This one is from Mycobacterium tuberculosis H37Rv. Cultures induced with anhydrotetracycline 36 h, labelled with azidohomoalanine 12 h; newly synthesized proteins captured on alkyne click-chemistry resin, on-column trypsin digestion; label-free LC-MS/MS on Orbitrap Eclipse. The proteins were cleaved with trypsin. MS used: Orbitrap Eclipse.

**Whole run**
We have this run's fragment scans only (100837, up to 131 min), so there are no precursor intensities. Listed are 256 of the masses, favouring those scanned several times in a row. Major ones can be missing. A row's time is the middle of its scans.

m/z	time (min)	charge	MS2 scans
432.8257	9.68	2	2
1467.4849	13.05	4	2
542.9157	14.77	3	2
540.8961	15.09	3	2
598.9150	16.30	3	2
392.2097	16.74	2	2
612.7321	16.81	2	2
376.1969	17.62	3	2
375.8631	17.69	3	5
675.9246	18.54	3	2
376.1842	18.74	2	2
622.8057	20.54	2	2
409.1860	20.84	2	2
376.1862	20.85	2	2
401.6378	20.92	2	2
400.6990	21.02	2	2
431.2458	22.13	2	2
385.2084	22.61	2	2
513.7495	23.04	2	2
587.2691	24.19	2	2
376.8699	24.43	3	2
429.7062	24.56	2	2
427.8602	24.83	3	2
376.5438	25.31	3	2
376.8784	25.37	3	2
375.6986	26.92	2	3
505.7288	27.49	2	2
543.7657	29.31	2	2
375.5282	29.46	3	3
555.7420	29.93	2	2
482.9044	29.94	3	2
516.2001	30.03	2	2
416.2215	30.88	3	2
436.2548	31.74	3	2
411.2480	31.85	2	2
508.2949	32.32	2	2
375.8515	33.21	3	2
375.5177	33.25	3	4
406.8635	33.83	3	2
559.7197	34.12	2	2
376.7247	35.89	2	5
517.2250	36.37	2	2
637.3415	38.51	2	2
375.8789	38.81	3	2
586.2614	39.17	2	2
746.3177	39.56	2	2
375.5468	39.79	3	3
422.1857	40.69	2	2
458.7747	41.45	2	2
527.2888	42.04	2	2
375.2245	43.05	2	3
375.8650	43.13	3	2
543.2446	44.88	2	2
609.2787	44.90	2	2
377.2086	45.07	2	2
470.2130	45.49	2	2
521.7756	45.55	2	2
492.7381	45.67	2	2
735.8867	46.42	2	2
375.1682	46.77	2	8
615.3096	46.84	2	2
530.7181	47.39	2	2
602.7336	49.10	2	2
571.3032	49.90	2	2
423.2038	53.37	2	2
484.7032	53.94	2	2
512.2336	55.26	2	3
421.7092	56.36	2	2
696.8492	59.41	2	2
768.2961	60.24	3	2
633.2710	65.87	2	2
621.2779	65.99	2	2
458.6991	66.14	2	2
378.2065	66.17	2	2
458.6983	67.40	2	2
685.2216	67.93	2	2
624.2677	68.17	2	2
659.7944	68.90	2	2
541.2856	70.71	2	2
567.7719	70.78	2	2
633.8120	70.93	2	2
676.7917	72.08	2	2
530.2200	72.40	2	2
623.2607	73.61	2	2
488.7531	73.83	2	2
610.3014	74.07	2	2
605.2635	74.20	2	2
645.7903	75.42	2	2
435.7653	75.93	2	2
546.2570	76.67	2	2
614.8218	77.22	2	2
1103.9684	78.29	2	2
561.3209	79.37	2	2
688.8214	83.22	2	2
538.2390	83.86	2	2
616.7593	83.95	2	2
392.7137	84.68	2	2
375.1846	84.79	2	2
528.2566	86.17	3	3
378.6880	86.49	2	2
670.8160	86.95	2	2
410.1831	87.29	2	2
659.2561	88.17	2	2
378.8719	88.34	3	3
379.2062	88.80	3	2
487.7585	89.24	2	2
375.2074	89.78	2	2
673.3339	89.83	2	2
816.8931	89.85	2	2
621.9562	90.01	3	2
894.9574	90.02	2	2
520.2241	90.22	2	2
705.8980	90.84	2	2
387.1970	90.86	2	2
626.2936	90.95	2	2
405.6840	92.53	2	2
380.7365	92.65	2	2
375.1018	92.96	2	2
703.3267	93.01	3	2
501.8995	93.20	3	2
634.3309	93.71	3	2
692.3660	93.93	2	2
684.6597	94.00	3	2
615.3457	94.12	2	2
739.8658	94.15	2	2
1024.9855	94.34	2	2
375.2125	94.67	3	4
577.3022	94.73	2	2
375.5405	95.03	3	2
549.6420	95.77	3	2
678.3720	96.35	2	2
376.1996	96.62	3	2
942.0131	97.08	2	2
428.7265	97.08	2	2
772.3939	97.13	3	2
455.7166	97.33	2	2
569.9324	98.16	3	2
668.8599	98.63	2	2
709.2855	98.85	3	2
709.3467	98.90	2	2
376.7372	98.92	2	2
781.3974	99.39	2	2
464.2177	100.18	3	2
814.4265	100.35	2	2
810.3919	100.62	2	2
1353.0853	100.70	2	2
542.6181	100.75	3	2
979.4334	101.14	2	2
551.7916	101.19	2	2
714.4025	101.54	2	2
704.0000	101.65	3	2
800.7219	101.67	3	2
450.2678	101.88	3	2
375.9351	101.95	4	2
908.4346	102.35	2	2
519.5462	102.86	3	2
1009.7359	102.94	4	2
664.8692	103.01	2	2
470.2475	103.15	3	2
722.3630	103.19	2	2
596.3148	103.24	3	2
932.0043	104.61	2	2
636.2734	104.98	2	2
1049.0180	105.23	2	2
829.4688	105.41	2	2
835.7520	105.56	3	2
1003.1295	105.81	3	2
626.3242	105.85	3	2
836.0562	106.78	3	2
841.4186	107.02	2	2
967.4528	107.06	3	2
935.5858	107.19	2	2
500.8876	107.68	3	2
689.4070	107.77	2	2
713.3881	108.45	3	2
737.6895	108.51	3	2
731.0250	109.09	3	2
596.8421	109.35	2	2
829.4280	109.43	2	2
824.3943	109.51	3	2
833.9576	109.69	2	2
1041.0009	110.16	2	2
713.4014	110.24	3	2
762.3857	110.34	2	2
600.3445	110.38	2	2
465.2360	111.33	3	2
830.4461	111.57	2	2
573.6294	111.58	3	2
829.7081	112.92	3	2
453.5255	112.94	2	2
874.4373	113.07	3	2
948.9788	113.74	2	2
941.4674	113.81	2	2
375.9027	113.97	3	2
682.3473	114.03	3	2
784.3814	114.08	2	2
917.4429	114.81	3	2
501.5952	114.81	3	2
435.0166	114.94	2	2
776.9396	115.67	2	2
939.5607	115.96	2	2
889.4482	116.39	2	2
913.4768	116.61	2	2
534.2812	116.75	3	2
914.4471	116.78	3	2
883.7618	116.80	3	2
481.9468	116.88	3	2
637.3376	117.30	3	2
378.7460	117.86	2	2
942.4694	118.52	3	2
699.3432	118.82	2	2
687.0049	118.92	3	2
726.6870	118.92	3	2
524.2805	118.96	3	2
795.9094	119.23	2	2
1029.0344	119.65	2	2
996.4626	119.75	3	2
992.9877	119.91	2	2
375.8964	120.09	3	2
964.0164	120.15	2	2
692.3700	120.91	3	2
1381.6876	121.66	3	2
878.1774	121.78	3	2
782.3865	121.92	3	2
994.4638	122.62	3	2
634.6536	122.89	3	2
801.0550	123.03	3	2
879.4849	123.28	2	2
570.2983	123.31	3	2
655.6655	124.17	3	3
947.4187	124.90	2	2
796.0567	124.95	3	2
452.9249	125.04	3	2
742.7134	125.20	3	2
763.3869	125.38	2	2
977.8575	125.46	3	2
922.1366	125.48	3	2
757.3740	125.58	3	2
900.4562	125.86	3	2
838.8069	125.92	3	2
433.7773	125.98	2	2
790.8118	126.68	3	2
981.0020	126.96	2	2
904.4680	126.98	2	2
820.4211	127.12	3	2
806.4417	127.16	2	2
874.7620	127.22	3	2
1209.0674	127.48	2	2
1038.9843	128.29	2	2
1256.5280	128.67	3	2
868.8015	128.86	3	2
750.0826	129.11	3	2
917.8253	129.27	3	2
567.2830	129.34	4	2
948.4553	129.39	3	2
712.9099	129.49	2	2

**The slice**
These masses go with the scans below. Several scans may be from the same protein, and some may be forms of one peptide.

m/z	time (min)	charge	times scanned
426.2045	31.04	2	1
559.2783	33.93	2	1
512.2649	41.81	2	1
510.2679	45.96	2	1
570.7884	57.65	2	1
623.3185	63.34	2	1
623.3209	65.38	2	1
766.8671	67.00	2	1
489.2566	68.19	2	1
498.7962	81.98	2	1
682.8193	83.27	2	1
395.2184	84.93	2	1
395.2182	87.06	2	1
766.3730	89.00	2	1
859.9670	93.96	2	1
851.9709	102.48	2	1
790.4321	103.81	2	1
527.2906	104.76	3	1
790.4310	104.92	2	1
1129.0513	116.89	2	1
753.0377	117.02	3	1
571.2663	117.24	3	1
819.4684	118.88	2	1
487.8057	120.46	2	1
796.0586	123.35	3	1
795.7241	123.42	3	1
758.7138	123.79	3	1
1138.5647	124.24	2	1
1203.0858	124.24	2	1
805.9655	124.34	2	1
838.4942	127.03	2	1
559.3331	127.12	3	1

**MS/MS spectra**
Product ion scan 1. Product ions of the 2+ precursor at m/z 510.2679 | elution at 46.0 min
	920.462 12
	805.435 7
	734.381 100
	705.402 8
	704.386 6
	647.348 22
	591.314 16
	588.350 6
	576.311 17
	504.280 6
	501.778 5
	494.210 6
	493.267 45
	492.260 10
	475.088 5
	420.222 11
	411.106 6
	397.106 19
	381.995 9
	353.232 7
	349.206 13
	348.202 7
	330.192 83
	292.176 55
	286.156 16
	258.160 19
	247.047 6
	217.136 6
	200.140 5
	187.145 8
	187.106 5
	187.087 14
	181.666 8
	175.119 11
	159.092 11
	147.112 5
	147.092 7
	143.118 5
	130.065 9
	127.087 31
Best candidate: VWSAGVSASR
How sure: firm
Peaks accounted for: 159.092 -> immonium W, 175.119 -> y1, 258.160 -> a2, 286.156 -> b2, 420.222 -> y4, 576.311 -> y6, 647.348 -> y7, 734.381 -> y8, 920.462 -> y9

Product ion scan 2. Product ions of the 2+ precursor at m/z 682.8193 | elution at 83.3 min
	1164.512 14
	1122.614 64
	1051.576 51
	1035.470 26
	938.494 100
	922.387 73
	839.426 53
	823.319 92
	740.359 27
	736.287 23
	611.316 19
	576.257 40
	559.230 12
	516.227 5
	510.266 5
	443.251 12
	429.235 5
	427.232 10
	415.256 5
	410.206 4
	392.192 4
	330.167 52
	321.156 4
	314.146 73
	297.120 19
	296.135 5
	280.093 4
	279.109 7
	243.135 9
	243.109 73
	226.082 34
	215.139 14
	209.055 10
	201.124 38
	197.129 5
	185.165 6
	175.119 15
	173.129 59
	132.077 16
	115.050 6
Best candidate: SLEIVSC(cam)PSC(cam)GR
How sure: firm
Peaks accounted for: 173.129 -> a2, 175.119 -> y1, 201.124 -> b2, 215.139 -> LE-CO internal, 243.135 -> LE internal, 330.167 -> b3, 415.256 -> a4, 429.235 -> EIVS internal, 443.251 -> b4, 559.230 -> y5-NH3, 576.257 -> y5, 736.287 -> y6, 823.319 -> y7, 922.387 -> y8, 1035.470 -> y9, 1164.512 -> y10
Further peaks fit a co-eluting peptide: NQAIVVETTAYR, 2+, precursor 682.86. Ions: 243.109 -> b2, 314.146 -> b3, 427.232 -> b4, 510.266 -> y4, 611.316 -> y5, 740.359 -> y6, 839.426 -> y7, 938.494 -> y8, 1051.576 -> y9, 1122.614 -> y10

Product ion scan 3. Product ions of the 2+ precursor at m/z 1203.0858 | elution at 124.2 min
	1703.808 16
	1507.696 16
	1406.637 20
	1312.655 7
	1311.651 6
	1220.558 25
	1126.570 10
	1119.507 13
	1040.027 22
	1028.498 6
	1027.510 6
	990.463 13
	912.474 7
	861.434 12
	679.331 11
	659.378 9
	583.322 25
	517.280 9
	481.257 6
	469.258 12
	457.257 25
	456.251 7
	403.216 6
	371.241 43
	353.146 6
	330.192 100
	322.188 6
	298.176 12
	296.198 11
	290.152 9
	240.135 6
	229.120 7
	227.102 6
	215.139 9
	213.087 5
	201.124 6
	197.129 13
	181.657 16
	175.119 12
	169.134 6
Best candidate: LTVETGTPVTWTEEQTYFFR
How sure: firm
Peaks accounted for: 175.119 -> y1, 197.129 -> b2-H2O, 215.139 -> b2, 296.198 -> b3-H2O, 298.176 -> TPV internal, 322.188 -> y2, 469.258 -> y3, 861.434 -> y6, 990.463 -> y7, 1119.507 -> y8, 1220.558 -> y9, 1406.637 -> y10, 1507.696 -> y11, 1703.808 -> y13

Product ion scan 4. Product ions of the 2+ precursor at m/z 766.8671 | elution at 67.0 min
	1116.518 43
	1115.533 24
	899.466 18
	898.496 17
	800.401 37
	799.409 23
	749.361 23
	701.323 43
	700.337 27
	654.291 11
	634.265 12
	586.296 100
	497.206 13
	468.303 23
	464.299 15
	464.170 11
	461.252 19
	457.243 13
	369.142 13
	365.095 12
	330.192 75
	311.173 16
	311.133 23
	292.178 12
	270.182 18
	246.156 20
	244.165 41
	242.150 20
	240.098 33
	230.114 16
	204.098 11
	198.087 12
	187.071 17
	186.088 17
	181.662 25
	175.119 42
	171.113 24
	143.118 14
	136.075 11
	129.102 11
Best candidate: VAVM(ox)GC(cam)VVN(deam)GPGEAR
How sure: firm
Peaks accounted for: 143.118 -> a2, 171.113 -> b2, 175.119 -> y1, 246.156 -> y2, 270.182 -> b3, 365.095 -> M(ox)GC(cam) internal, 586.296 -> y6, 634.265 -> b6, 701.323 -> y7, 800.401 -> y8, 899.466 -> y9, 1116.518 -> y11

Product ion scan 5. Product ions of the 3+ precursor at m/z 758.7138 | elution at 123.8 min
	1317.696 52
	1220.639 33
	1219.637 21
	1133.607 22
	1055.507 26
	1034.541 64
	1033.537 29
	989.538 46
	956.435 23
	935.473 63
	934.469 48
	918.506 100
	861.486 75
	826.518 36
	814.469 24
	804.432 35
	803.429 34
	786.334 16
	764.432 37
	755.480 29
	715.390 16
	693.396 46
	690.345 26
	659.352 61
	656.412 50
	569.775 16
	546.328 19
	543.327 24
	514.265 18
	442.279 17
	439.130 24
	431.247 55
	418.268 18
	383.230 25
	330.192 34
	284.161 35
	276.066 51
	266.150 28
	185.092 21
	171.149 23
Best candidate: C(cam)DYPLHLGVTEAGPAFQGTIK
How sure: firm
Peaks accounted for: 276.066 -> b2, 418.268 -> y4, 431.247 -> y8²⁺, 439.130 -> b3, 546.328 -> y5, 569.775 -> b10-H2O²⁺, 693.396 -> y6, 764.432 -> y7, 786.334 -> b6, 804.432 -> y16-H2O²⁺, 861.486 -> y8, 918.506 -> y9, 956.435 -> b8, 989.538 -> y10, 1055.507 -> b9, 1219.637 -> y12
Further peaks fit a co-eluting peptide: VVPSVVMLETDLGR, 2+, precursor 757.92. Ions: 383.230 -> b4, 690.345 -> y6, 803.429 -> y7, 934.469 -> y8, 1033.537 -> y9

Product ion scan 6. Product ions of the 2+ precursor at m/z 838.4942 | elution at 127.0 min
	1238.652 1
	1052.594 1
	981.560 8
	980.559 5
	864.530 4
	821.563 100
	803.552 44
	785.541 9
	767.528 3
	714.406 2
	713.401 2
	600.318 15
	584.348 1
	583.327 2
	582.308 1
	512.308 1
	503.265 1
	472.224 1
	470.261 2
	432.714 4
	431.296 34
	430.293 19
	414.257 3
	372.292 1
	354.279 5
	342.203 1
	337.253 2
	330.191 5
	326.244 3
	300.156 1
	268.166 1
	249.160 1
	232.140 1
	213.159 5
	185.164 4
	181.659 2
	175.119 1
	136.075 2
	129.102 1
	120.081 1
Best candidate: VILLDAAPAVLPPMGAK
How sure: good
Peaks accounted for: 129.102 -> y1-H2O, 185.164 -> a2, 213.159 -> b2, 326.244 -> b3, 503.265 -> y5, 600.318 -> y6, 713.401 -> y7, 980.559 -> y10

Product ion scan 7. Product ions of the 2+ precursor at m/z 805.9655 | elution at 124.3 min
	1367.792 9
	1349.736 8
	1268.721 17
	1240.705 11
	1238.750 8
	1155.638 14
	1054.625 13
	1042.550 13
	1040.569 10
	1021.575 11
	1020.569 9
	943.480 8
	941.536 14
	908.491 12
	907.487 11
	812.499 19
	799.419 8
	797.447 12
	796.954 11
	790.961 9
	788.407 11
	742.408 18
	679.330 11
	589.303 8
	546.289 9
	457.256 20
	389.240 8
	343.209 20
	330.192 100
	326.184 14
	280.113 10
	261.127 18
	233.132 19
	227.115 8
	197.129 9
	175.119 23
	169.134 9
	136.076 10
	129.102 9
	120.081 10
Best candidate: SREALIESGVLIPAR
How sure: firm
Peaks accounted for: 175.119 -> y1, 227.115 -> b2-NH3, 326.184 -> y3-NH3, 343.209 -> y3, 796.954 -> precursor-H2O²⁺, 797.447 -> precursor-NH3²⁺, 812.499 -> y8, 941.536 -> y9, 943.480 -> b9, 1042.550 -> b10, 1054.625 -> y10, 1155.638 -> b11, 1238.750 -> y12, 1268.721 -> b12, 1367.792 -> y13

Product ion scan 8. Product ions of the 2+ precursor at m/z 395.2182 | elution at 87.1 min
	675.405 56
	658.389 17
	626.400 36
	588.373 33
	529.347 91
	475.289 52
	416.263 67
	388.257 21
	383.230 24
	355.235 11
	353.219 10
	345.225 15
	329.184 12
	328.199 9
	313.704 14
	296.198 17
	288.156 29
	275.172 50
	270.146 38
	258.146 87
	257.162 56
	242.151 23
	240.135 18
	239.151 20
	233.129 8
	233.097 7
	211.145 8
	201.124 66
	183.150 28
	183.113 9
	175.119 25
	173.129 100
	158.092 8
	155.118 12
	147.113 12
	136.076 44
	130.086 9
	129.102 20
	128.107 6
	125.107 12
Best candidate: MEAIGIR
How sure: good
Peaks accounted for: 158.092 -> y1-NH3, 175.119 -> y1, 233.097 -> a2, 328.199 -> y3-NH3, 345.225 -> y3, 529.347 -> y5, 658.389 -> y6
Further peaks fit a co-eluting peptide: LSLSIQK, 2+, precursor 394.75. Ions: 147.113 -> y1, 201.124 -> b2, 275.172 -> y2, 388.257 -> y3, 475.289 -> y4, 588.373 -> y5, 675.405 -> y6

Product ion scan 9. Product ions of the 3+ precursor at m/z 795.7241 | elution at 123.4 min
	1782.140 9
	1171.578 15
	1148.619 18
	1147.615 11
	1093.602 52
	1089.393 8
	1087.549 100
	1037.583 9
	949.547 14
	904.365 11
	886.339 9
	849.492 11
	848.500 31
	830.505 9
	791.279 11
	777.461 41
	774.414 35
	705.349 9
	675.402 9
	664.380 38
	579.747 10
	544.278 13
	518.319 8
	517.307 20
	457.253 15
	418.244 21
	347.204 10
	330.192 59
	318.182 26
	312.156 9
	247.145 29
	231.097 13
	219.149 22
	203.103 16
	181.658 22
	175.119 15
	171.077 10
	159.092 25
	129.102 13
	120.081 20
Best candidate: TEGDSWDITTSVGSTALFVATAR
How sure: firm
Peaks accounted for: 120.081 -> immonium F, 159.092 -> immonium W, 175.119 -> y1, 203.103 -> a2, 219.149 -> FV-CO internal, 231.097 -> b2, 247.145 -> FV internal, 318.182 -> FVA internal, 347.204 -> y3, 418.244 -> y4, 517.307 -> y5, 664.380 -> y6, 777.461 -> y7, 791.279 -> b7, 848.500 -> y8, 904.365 -> b8, 949.547 -> y9, 1093.602 -> y11

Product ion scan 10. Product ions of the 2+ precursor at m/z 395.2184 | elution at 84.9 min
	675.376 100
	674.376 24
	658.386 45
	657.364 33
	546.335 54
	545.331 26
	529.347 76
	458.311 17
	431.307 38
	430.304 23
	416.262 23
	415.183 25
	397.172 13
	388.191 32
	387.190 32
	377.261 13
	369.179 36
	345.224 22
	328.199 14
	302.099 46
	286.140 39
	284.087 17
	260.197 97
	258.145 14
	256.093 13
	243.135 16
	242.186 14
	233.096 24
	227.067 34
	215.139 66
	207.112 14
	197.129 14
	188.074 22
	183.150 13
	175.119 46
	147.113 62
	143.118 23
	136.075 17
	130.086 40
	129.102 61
Same precursor as scan 8, but 2 min earlier. Shared peaks include scan 8's y1, y3, y5 and y6.
Best candidate: MEAIGIR
How sure: firm
Peaks accounted for: 175.119 -> y1, 233.096 -> a2, 328.199 -> y3-NH3, 345.224 -> y3, 458.311 -> y4, 529.347 -> y5, 658.386 -> y6
Further peaks fit a co-eluting peptide: IEDGLLK, 2+, precursor 394.23. Ions: 147.113 -> y1, 243.135 -> b2, 260.197 -> y2, 415.183 -> b4, 430.304 -> y4, 545.331 -> y5, 674.376 -> y6

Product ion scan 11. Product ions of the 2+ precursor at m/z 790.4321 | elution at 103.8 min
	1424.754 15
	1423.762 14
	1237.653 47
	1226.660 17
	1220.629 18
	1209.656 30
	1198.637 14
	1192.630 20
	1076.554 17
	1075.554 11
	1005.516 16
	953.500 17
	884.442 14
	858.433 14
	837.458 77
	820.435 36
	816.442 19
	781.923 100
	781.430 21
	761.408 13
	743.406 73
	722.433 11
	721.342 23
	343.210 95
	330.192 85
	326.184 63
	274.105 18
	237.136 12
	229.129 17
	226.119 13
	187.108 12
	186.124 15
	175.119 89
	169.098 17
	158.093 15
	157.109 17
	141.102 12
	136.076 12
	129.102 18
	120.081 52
Best candidate: RPQNLLDVTAEPAR
How sure: good
Peaks accounted for: 141.102 -> PA-CO internal, 157.109 -> y1-H2O, 158.093 -> y1-NH3, 169.098 -> PA internal, 175.119 -> y1, 226.119 -> PQ internal, 229.129 -> y2-NH3, 237.136 -> b2-NH3, 326.184 -> y3-NH3, 343.210 -> y3, 722.433 -> b6, 743.406 -> y7, 781.430 -> precursor-H2O²⁺, 781.923 -> precursor-NH3²⁺, 820.435 -> b7-NH3, 837.458 -> b7, 858.433 -> y8, 953.500 -> y9-H2O, 1198.637 -> y11, 1209.656 -> a11, 1220.629 -> b11-NH3, 1237.653 -> b11, 1423.762 -> y13, 1424.754 -> y13 isotope

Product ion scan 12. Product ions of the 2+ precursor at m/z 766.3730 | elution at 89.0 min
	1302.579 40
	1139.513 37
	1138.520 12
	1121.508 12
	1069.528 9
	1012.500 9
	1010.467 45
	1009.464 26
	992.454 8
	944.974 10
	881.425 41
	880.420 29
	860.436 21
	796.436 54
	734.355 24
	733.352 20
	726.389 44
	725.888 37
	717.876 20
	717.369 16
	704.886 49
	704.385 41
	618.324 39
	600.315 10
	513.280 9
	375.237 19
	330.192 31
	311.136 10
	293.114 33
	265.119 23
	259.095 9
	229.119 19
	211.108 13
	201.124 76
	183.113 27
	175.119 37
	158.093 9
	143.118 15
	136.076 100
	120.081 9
Best candidate: VAVM(ox)GC(cam)VVNGPGEAR
How sure: tentative
Could also be: PERMTIADEAQNR isolated at M+1 (speculative)
Peaks accounted for (first sequence): 143.118 -> a2, 158.093 -> y1-NH3, 175.119 -> y1, 733.352 -> b7, 1139.513 -> b12-H2O
Further peaks fit a co-eluting peptide: EVYEEFDNESLR, 2+, precursor 765.34. Ions: 229.119 -> b2, 375.237 -> y3, 618.324 -> y5, 880.420 -> y7, 1009.464 -> y8

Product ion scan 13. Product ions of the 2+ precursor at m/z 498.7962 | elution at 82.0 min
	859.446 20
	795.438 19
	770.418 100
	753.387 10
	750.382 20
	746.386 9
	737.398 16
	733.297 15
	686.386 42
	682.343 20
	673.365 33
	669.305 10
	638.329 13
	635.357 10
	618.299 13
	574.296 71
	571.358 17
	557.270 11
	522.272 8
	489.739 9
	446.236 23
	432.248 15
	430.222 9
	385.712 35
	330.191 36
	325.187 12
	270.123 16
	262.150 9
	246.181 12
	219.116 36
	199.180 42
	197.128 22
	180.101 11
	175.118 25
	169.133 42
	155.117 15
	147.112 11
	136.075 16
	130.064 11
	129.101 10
Best candidate: LIPVQAAER
How sure: firm
Peaks accounted for: 169.133 -> PV-CO internal, 175.118 -> y1, 197.128 -> PV internal, 199.180 -> a2, 325.187 -> PVQ internal, 385.712 -> y7²⁺, 446.236 -> y4, 557.270 -> y5-NH3, 574.296 -> y5, 673.365 -> y6, 753.387 -> y7-NH3, 770.418 -> y7

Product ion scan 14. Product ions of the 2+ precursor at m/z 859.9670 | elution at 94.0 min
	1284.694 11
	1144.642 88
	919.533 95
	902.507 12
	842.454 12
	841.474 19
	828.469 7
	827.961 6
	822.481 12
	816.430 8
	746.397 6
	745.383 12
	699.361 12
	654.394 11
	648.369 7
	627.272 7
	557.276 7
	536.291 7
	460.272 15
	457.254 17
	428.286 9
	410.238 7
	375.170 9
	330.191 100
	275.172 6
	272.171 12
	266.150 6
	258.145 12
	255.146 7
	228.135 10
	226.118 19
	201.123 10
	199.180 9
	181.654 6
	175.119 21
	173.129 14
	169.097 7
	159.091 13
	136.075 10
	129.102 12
Best candidate: TVGLGM(ox)PQPPAPTLAPR
How sure: firm
Peaks accounted for: 169.097 -> PA internal, 173.129 -> a2, 175.119 -> y1, 201.123 -> b2, 226.118 -> PQ internal, 228.135 -> GLG internal, 255.146 -> y2-NH3, 258.145 -> b3, 266.150 -> PPA internal, 272.171 -> y2, 375.170 -> GLGM(ox) internal, 410.238 -> b5-H2O, 460.272 -> y9²⁺, 557.276 -> b6-H2O, 654.394 -> y6, 822.481 -> y8, 902.507 -> y9-NH3, 919.533 -> y9, 1144.642 -> y11

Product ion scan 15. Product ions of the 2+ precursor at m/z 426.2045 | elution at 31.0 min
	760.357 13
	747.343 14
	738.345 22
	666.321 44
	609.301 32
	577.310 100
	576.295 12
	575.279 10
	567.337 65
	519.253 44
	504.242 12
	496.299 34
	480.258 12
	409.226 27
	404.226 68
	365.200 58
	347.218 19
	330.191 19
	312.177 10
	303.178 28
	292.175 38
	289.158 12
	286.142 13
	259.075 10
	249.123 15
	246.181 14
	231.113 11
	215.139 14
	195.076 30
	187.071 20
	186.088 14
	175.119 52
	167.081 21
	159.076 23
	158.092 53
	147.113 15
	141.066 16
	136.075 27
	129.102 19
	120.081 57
Best candidate: NAFDTGAR
How sure: firm
Peaks accounted for: 120.081 -> immonium F, 158.092 -> a2, 175.119 -> y1, 186.088 -> b2, 303.178 -> y3, 404.226 -> y4, 519.253 -> y5, 666.321 -> y6

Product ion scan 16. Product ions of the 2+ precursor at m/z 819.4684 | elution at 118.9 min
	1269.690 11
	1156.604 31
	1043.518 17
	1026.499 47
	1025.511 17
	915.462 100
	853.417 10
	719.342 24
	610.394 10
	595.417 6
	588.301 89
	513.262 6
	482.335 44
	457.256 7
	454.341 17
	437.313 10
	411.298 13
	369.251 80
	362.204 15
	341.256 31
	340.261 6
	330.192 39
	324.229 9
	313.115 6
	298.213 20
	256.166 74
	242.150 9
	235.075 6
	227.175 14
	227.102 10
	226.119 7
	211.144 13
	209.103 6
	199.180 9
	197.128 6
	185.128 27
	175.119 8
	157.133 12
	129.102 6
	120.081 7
Best candidate: IAALLIQPVMPESAGK
How sure: firm
Peaks accounted for: 129.102 -> y1-H2O, 157.133 -> a2, 185.128 -> b2, 197.128 -> PV internal, 199.180 -> LL-CO internal, 226.119 -> QP internal, 227.102 -> PE internal, 227.175 -> LL internal, 242.150 -> IQ internal, 256.166 -> b3, 298.213 -> ALL internal, 340.261 -> LLI internal, 341.256 -> a4, 362.204 -> y4, 369.251 -> b4, 411.298 -> ALLI internal, 454.341 -> a5, 482.335 -> b5, 513.262 -> y10-H2O²⁺, 588.301 -> y6, 595.417 -> b6, 719.342 -> y7, 915.462 -> y9, 1025.511 -> y10-H2O, 1026.499 -> y10-NH3, 1043.518 -> y10, 1156.604 -> y11, 1269.690 -> y12

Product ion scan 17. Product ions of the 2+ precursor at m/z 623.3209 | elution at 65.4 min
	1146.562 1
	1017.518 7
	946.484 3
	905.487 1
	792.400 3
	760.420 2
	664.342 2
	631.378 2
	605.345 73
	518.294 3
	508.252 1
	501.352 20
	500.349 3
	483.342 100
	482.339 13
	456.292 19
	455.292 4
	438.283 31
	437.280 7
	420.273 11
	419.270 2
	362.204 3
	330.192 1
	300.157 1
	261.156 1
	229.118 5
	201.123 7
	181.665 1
Best candidate: VEAGEELGVTNK
How sure: good
Peaks accounted for: 201.123 -> a2, 229.118 -> b2, 261.156 -> y2, 300.157 -> b3, 362.204 -> y3, 518.294 -> y5, 631.378 -> y6, 760.420 -> y7, 946.484 -> y9, 1017.518 -> y10, 1146.562 -> y11

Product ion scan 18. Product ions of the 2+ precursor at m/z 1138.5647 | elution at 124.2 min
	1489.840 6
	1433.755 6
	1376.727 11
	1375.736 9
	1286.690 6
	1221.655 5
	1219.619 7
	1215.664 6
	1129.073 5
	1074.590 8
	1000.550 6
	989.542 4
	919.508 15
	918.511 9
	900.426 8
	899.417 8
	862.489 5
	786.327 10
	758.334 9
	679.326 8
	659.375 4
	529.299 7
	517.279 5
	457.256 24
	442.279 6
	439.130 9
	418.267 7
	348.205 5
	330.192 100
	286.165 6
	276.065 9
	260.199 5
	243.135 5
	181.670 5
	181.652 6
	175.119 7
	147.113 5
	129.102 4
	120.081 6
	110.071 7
Best candidate: C(cam)DYPLHLGVTEAGPAFQGTIK isolated at M+2
How sure: firm
Peaks accounted for: 110.071 -> immonium H, 120.081 -> immonium F, 129.102 -> y1-H2O, 147.113 -> y1, 260.199 -> y2, 276.065 -> b2, 348.205 -> PLH internal, 418.267 -> y4, 439.130 -> b3, 529.299 -> y5-NH3, 758.334 -> a6, 786.327 -> b6, 899.417 -> b7, 900.426 -> b7 isotope, 918.511 -> y9, 919.508 -> y9 isotope, 989.542 -> y10, 1129.073 -> precursor-NH3²⁺, 1219.619 -> y12, 1375.736 -> y14, 1376.727 -> y14 isotope

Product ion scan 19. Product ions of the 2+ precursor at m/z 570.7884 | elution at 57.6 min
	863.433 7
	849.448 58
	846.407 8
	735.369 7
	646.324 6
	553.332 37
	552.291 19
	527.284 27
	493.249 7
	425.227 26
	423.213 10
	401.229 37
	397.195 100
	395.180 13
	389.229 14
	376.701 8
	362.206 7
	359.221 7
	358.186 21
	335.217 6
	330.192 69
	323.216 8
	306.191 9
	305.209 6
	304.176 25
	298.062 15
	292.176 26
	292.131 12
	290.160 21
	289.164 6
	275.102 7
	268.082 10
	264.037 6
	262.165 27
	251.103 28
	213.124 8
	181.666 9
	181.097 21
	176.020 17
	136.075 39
Best candidate: YQPPQPPEGK
How sure: good
Peaks accounted for: 136.075 -> immonium Y, 275.102 -> b2-NH3, 292.131 -> b2, 376.701 -> y7²⁺, 425.227 -> y8²⁺, 527.284 -> y5, 646.324 -> PPQPPE internal, 735.369 -> y7-NH3, 849.448 -> y8

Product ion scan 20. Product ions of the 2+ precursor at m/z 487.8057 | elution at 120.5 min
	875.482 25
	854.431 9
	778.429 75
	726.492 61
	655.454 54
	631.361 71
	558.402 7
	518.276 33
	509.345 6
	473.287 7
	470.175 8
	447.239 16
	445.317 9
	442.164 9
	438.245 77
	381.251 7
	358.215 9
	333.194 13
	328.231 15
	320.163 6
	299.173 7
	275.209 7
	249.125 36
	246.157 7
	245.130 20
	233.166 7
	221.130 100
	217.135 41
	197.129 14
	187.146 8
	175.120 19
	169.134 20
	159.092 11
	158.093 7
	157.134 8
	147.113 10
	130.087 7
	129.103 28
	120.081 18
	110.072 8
Best candidate: TFAPLGLKK
How sure: firm
Peaks accounted for: 120.081 -> immonium F, 129.103 -> y1-H2O, 130.087 -> y1-NH3, 147.113 -> y1, 221.130 -> a2, 249.125 -> b2, 275.209 -> y2, 320.163 -> b3, 328.231 -> y6²⁺, 381.251 -> PLGL internal, 445.317 -> y4, 509.345 -> PLGLK internal, 558.402 -> y5, 655.454 -> y6, 726.492 -> y7
Further peaks fit a co-eluting peptide: VPFLANWK, 2+, precursor 487.78. Ions: 197.129 -> b2, 333.194 -> y2, 447.239 -> y3, 518.276 -> y4, 631.361 -> y5, 778.429 -> y6, 875.482 -> y7

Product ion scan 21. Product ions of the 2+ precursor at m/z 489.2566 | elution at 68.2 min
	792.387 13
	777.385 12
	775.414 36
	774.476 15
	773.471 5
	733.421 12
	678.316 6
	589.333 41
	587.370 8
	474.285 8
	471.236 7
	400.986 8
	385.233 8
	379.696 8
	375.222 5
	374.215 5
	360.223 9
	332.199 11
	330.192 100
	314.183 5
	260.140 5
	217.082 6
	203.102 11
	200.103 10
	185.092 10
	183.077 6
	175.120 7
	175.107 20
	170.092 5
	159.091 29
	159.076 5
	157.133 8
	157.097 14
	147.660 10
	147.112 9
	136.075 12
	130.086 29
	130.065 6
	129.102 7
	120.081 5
Best candidate: TTWTGAGGVK
How sure: good
Peaks accounted for: 129.102 -> y1-H2O, 130.086 -> y1-NH3, 147.112 -> y1, 159.091 -> immonium W, 175.107 -> a2, 185.092 -> b2-H2O, 203.102 -> b2, 360.223 -> y4, 379.696 -> y8-NH3²⁺, 589.333 -> y7, 775.414 -> y8

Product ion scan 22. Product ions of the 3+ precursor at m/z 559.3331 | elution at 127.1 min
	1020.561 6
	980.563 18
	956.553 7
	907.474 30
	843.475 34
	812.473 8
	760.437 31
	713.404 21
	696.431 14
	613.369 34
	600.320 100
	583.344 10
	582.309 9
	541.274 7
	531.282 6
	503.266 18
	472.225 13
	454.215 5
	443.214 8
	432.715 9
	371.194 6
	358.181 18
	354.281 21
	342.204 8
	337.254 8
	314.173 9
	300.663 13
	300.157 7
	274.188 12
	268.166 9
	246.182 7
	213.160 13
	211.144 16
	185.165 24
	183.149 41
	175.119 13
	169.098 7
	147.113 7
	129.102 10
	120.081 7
Same neutral mass as scan 6, at another charge and at about the same time. The peaks in common include that scan's b2, y5, y6, y7 and y10.
Best candidate: VILLDAAPAVLPPMGAK
How sure: good
Peaks accounted for: 129.102 -> y1-H2O, 147.113 -> y1, 185.165 -> a2, 213.160 -> b2, 268.166 -> PAV internal, 300.157 -> LDA internal, 300.663 -> y6²⁺, 342.204 -> LLD internal, 371.194 -> LDAA internal, 454.215 -> PPMGA internal, 503.266 -> y5, 600.320 -> y6, 696.431 -> b7, 713.404 -> y7, 812.473 -> y8, 980.563 -> y10

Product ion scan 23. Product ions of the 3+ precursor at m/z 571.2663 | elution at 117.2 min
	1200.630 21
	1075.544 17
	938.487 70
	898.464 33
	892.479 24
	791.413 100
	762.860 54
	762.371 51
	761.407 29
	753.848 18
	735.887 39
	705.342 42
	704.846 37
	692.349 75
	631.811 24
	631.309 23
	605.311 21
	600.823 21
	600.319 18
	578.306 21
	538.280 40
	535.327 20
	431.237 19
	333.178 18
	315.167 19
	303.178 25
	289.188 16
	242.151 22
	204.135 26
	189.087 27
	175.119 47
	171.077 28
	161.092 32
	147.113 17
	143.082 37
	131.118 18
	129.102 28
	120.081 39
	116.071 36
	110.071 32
Best candidate: STDFGEHFVNFQGAR
How sure: firm
Peaks accounted for: 110.071 -> immonium H, 120.081 -> immonium F, 161.092 -> a2, 171.077 -> b2-H2O, 175.119 -> y1, 189.087 -> b2, 303.178 -> y3, 431.237 -> y4, 538.280 -> y9²⁺, 578.306 -> y5, 631.309 -> y11²⁺, 631.811 -> y11²⁺ isotope, 692.349 -> y6, 704.846 -> y12²⁺, 705.342 -> y12²⁺ isotope, 753.848 -> y13-NH3²⁺, 791.413 -> y7, 938.487 -> y8, 1075.544 -> y9
Further peaks fit a co-eluting peptide: RLTSM(ox)SEDELFVAAK, 3+, precursor 571.62. Ions: 147.113 -> y1, 289.188 -> y3, 535.327 -> y5, 605.311 -> b5, 892.479 -> y8

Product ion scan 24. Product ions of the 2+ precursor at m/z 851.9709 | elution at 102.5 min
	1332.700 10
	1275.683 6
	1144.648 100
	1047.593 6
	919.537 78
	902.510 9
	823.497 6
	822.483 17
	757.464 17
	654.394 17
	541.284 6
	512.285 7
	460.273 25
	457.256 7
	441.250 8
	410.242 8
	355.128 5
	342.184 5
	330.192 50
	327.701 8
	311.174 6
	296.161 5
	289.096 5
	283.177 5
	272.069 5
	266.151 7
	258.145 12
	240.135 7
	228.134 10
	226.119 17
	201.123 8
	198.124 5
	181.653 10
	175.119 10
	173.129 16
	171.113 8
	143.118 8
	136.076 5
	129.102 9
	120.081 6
Compared with scan 14, the neutral mass is about 15.99 Da lighter. Shared peaks include scan 14's b2, b3, y1, y6, y8, y9, y9²⁺ and y11.
Best candidate: TVGLGMPQPPAPTLAPR
How sure: firm
Peaks accounted for: 143.118 -> GL-CO internal, 171.113 -> GL internal, 173.129 -> a2, 175.119 -> y1, 198.124 -> PQ-CO internal, 201.123 -> b2, 226.119 -> PQ internal, 228.134 -> GLG internal, 240.135 -> b3-H2O, 258.145 -> b3, 266.151 -> PPA internal, 410.242 -> b5-H2O, 460.273 -> y9²⁺, 541.284 -> b6-H2O, 654.394 -> y6, 822.483 -> y8, 902.510 -> y9-NH3, 919.537 -> y9, 1047.593 -> y10, 1144.648 -> y11, 1275.683 -> y12, 1332.700 -> y13

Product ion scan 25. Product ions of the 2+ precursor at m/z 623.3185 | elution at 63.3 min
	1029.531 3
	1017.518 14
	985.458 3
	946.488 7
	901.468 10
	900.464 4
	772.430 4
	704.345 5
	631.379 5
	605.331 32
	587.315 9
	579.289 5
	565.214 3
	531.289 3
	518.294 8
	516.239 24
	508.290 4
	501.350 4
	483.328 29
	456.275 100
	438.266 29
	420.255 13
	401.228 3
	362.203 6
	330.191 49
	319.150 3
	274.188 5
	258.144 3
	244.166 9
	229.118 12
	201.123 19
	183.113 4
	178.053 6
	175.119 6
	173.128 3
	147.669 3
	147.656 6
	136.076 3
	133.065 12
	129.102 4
Same precursor as scan 17, but 2 min earlier. Shared peaks include that scan's b2, y3, y5, y6, y9 and y10.
Best candidate: VEAGEELGVTNK
How sure: good
Peaks accounted for: 129.102 -> y1-H2O, 201.123 -> a2, 229.118 -> b2, 362.203 -> y3, 518.294 -> y5, 631.379 -> y6, 946.488 -> y9, 1017.518 -> y10

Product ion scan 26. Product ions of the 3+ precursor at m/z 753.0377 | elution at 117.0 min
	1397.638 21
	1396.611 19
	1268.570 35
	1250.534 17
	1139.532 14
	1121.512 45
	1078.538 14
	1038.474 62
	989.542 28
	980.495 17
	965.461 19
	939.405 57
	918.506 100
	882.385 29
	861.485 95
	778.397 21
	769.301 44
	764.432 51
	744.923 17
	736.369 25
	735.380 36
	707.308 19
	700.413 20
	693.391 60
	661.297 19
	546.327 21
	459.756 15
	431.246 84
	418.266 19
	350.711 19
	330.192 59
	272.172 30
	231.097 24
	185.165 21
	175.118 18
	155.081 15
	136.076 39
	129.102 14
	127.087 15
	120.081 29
Compared with scan 5, the neutral mass is about 17.03 Da lighter. Recurring here: scan 5's y4, y5, y6, y7, y8, y8²⁺, y9 and y10. Moved by the same mass: that scan's b6 to 769.301, b8 to 939.405, b9 to 1038.474.
Best candidate: C(pyrocam)DYPLHLGVTEAGPAFQGTIK
How sure: fair
Peaks accounted for: 120.081 -> immonium F, 127.087 -> GP-CO internal, 129.102 -> y1-H2O, 136.076 -> immonium Y, 155.081 -> GP internal, 231.097 -> TE internal, 418.266 -> y4, 431.246 -> y8²⁺, 459.756 -> y9²⁺, 546.327 -> y5, 661.297 -> b12-H2O²⁺, 693.391 -> y6, 764.432 -> y7, 769.301 -> b6, 861.485 -> y8, 882.385 -> b7, 918.506 -> y9, 939.405 -> b8, 989.542 -> y10, 1038.474 -> b9, 1121.512 -> b10-H2O, 1139.532 -> b10, 1268.570 -> b11, 1396.611 -> b13

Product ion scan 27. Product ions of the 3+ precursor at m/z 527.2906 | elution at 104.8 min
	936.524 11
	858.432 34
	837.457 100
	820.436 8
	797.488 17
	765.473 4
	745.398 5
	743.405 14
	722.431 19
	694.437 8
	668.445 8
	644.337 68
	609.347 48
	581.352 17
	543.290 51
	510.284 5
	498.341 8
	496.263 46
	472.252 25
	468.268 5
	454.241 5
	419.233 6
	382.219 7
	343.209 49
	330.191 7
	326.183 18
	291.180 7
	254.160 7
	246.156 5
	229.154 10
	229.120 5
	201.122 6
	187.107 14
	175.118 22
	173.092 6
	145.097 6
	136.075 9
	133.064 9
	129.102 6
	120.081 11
Same neutral mass as scan 11, at another charge. Shared peaks include that scan's b6, b7, y1, y3, y7 and y8.
Best candidate: RPQNLLDVTAEPAR
How sure: firm
Peaks accounted for: 145.097 -> TA-CO internal, 173.092 -> TA internal, 175.118 -> y1, 201.122 -> VT internal, 229.120 -> LD internal, 246.156 -> y2, 254.160 -> b2, 326.183 -> y3-NH3, 343.209 -> y3, 382.219 -> b3, 419.233 -> b7²⁺, 454.241 -> y4-H2O, 468.268 -> a4, 472.252 -> y4, 496.263 -> b4, 510.284 -> b9-H2O²⁺, 543.290 -> y5, 581.352 -> a5, 609.347 -> b5, 644.337 -> y6, 694.437 -> a6, 722.431 -> b6, 743.405 -> y7, 820.436 -> b7-NH3, 837.457 -> b7, 858.432 -> y8, 936.524 -> b8

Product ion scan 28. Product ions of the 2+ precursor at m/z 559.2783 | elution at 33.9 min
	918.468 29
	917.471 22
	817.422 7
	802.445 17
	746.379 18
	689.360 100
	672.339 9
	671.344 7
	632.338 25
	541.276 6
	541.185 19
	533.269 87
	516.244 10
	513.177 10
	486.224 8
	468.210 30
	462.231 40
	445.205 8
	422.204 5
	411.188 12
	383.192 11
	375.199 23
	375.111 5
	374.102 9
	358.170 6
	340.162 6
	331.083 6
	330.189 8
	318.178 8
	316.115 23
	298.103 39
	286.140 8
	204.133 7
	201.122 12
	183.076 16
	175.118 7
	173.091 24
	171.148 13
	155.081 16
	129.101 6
Best candidate: EADLGVASGNGK
How sure: firm
Peaks accounted for: 129.101 -> y1-H2O, 173.091 -> a2, 183.076 -> b2-H2O, 204.133 -> y2, 286.140 -> DLG internal, 298.103 -> b3-H2O, 316.115 -> b3, 318.178 -> y3, 358.170 -> y4-NH3, 375.199 -> y4, 411.188 -> b4-H2O, 445.205 -> y5-NH3, 462.231 -> y5, 468.210 -> b5-H2O, 486.224 -> b5, 516.244 -> y6-NH3, 533.269 -> y6, 632.338 -> y7, 671.344 -> y8-H2O, 672.339 -> y8-NH3, 689.360 -> y8, 802.445 -> y9, 917.471 -> y10

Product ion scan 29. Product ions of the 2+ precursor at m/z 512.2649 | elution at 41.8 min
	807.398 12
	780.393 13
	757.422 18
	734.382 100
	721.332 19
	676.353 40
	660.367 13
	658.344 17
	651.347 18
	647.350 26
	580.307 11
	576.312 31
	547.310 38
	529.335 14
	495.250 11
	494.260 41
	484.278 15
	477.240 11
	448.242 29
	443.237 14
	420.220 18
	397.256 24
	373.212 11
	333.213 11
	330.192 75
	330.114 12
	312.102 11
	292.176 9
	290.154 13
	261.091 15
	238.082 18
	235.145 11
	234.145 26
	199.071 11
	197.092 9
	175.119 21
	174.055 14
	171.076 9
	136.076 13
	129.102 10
Compared with scan 1, this peptide measures about 3.99 Da heavier. The peaks in common include that scan's y1, y4, y6, y7 and y8. Shifted by that mass: that scan's b2 to 290.154.
Best candidate: VW(kyn)SAGVSASR
How sure: good
Peaks accounted for: 175.119 -> y1, 290.154 -> b2, 420.220 -> y4, 576.312 -> y6, 647.350 -> y7, 734.382 -> y8

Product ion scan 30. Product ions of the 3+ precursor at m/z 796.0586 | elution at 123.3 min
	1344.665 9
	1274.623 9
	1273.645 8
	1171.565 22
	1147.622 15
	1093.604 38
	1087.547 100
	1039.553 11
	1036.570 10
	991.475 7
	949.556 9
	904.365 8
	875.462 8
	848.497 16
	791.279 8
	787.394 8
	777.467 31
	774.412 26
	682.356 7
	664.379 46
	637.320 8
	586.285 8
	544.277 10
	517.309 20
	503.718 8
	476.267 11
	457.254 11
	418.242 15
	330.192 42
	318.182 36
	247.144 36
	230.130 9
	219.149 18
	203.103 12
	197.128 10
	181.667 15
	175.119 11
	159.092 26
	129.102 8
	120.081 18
Best candidate: TEGDSWDITTSVGSTALFVATAR isolated at M+1
How sure: firm
Peaks accounted for: 120.081 -> immonium F, 159.092 -> immonium W, 175.119 -> y1, 203.103 -> a2, 318.182 -> FVA internal, 418.242 -> y4, 517.309 -> y5, 664.379 -> y6, 682.356 -> y14-NH3²⁺, 777.467 -> y7, 791.279 -> b7, 848.497 -> y8, 904.365 -> b8, 949.556 -> y9, 1036.570 -> y10, 1093.604 -> y11

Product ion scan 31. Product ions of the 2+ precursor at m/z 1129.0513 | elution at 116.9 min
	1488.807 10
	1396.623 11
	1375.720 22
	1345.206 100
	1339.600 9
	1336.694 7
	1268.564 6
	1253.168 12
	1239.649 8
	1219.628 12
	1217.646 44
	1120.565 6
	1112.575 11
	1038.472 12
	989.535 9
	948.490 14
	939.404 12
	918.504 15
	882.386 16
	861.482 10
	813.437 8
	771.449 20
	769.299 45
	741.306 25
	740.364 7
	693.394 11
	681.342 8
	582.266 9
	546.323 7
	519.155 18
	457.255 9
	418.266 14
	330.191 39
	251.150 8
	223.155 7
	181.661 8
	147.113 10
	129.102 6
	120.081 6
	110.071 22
Against scan 5, the neutral mass is about 17.03 Da lighter. Shared peaks include that scan's y4, y5, y6, y8, y9, y10 and y12. Shifted by that mass: scan 5's b6 to 769.299, b8 to 939.404, b9 to 1038.472.
Best candidate: C(pyrocam)DYPLHLGVTEAGPAFQGTIK
How sure: fair
Peaks accounted for: 110.071 -> immonium H, 120.081 -> immonium F, 129.102 -> y1-H2O, 147.113 -> y1, 223.155 -> LH-CO internal, 251.150 -> LH internal, 418.266 -> y4, 519.155 -> b4, 546.323 -> y5, 693.394 -> y6, 741.306 -> a6, 769.299 -> b6, 813.437 -> y16²⁺, 861.482 -> y8, 882.386 -> b7, 918.504 -> y9, 939.404 -> b8, 989.535 -> y10, 1038.472 -> b9, 1219.628 -> y12, 1268.564 -> b11, 1339.600 -> b12, 1375.720 -> y14, 1396.623 -> b13, 1488.807 -> y15

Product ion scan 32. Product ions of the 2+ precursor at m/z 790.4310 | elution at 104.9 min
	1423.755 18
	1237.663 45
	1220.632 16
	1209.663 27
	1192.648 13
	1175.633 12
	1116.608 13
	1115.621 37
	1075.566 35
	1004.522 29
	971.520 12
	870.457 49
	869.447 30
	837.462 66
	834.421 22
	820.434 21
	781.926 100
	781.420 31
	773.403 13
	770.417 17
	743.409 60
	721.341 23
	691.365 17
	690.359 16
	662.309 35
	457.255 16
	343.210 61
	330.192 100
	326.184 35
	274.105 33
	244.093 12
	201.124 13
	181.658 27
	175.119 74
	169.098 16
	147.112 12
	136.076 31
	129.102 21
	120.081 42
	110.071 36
The same precursor as scan 11. Recurring here: scan 11's b7, b11, y1, y3, y7 and y13.
Best candidate: RPQNLLDVTAEPAR
How sure: good
Peaks accounted for: 169.098 -> PA internal, 175.119 -> y1, 201.124 -> VT internal, 326.184 -> y3-NH3, 343.210 -> y3, 743.409 -> y7, 781.926 -> precursor-NH3²⁺, 820.434 -> b7-NH3, 837.462 -> b7, 971.520 -> y9, 1209.663 -> a11, 1220.632 -> b11-NH3, 1237.663 -> b11, 1423.755 -> y13

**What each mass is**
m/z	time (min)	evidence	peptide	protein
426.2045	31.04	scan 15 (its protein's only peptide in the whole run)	NAFDTGAR	patA (rests on one peptide)
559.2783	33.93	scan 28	EADLGVASGNGK	ispG
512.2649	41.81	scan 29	VW(kyn)SAGVSASR	ndh
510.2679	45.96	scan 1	VWSAGVSASR	ndh
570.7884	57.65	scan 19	YQPPQPPEGK	metG
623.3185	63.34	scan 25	VEAGEELGVTNK	vapB47
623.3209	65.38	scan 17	VEAGEELGVTNK	vapB47
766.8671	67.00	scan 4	VAVM(ox)GC(cam)VVN(deam)GPGEAR	ispG
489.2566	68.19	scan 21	TTWTGAGGVK	Conserved protein (I6XI16)
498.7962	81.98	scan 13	LIPVQAAER	vapB47
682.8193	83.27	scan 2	SLEIVSC(cam)PSC(cam)GR	ispG
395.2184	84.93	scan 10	MEAIGIR	a variant or close relative of vapB47
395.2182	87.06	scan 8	MEAIGIR	a variant or close relative of vapB47
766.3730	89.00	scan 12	VAVM(ox)GC(cam)VVNGPGEAR (uncertain)	ispG, if the peptide is right
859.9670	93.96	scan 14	TVGLGM(ox)PQPPAPTLAPR	ispG
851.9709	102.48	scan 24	TVGLGMPQPPAPTLAPR	ispG
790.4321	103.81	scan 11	RPQNLLDVTAEPAR	vapB47
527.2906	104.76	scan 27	RPQNLLDVTAEPAR	vapB47
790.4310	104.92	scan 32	RPQNLLDVTAEPAR	vapB47
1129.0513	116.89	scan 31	C(pyrocam)DYPLHLGVTEAGPAFQGTIK (uncertain)	ispG, if the peptide is right
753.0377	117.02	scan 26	C(pyrocam)DYPLHLGVTEAGPAFQGTIK (uncertain)	ispG, if the peptide is right
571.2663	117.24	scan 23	STDFGEHFVNFQGAR	Rv0281
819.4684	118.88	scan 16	IAALLIQPVMPESAGK	metG
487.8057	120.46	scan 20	TFAPLGLKK	Conserved protein (I6XI16)
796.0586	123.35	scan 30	TEGDSWDITTSVGSTALFVATAR isolated at M+1	Rv0281
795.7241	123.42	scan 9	TEGDSWDITTSVGSTALFVATAR	Rv0281
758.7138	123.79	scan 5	C(cam)DYPLHLGVTEAGPAFQGTIK	ispG
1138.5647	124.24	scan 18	C(cam)DYPLHLGVTEAGPAFQGTIK isolated at M+2	ispG
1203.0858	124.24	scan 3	LTVETGTPVTWTEEQTYFFR	metG
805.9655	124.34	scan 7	SREALIESGVLIPAR	vapB47
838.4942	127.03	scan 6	VILLDAAPAVLPPMGAK	ndh
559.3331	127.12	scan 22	VILLDAAPAVLPPMGAK	ndh

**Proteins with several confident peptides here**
- Scans 1, 6, 22 and 29: 2 peptides of Type II NADH:quinone oxidoreductase Ndh (ndh, P95160). These scans cover residues 211-227 and 275-284 of its 463 residues.
- Scans 2, 4, 5, 14, 18, 24 and 28: 5 peptides of 4-hydroxy-3-methylbut-2-en-1-yl diphosphate synthase (flavodoxin) (ispG, P9WKG3). These scans cover residues 2-18, 209-229, 274-285 and 310-336 of its 387 residues. Scans 12, 26 and 31 may belong here too.
- Scans 3, 16 and 19: 3 peptides of Methionine--tRNA ligase (metG, P9WFU5). These scans cover residues 146-165, 458-473 and 510-519 of its 519 residues.
- Scans 7, 8, 10, 11, 13, 17, 25, 27 and 32: 5 peptides of Antitoxin VapB47 (vapB47, P9WF23) or of its close relatives.
- Scans 9, 23 and 30: 2 peptides of Putative S-adenosyl-L-methionine-dependent methyltransferase Rv0281 (Rv0281, P9WFI9). These scans cover residues 3-25 and 67-81 of its 302 residues.
- Scans 20 and 21: 2 peptides of Conserved protein (Rv3718c, I6XI16). These scans cover residues 107-116 and 122-130 of its 147 residues.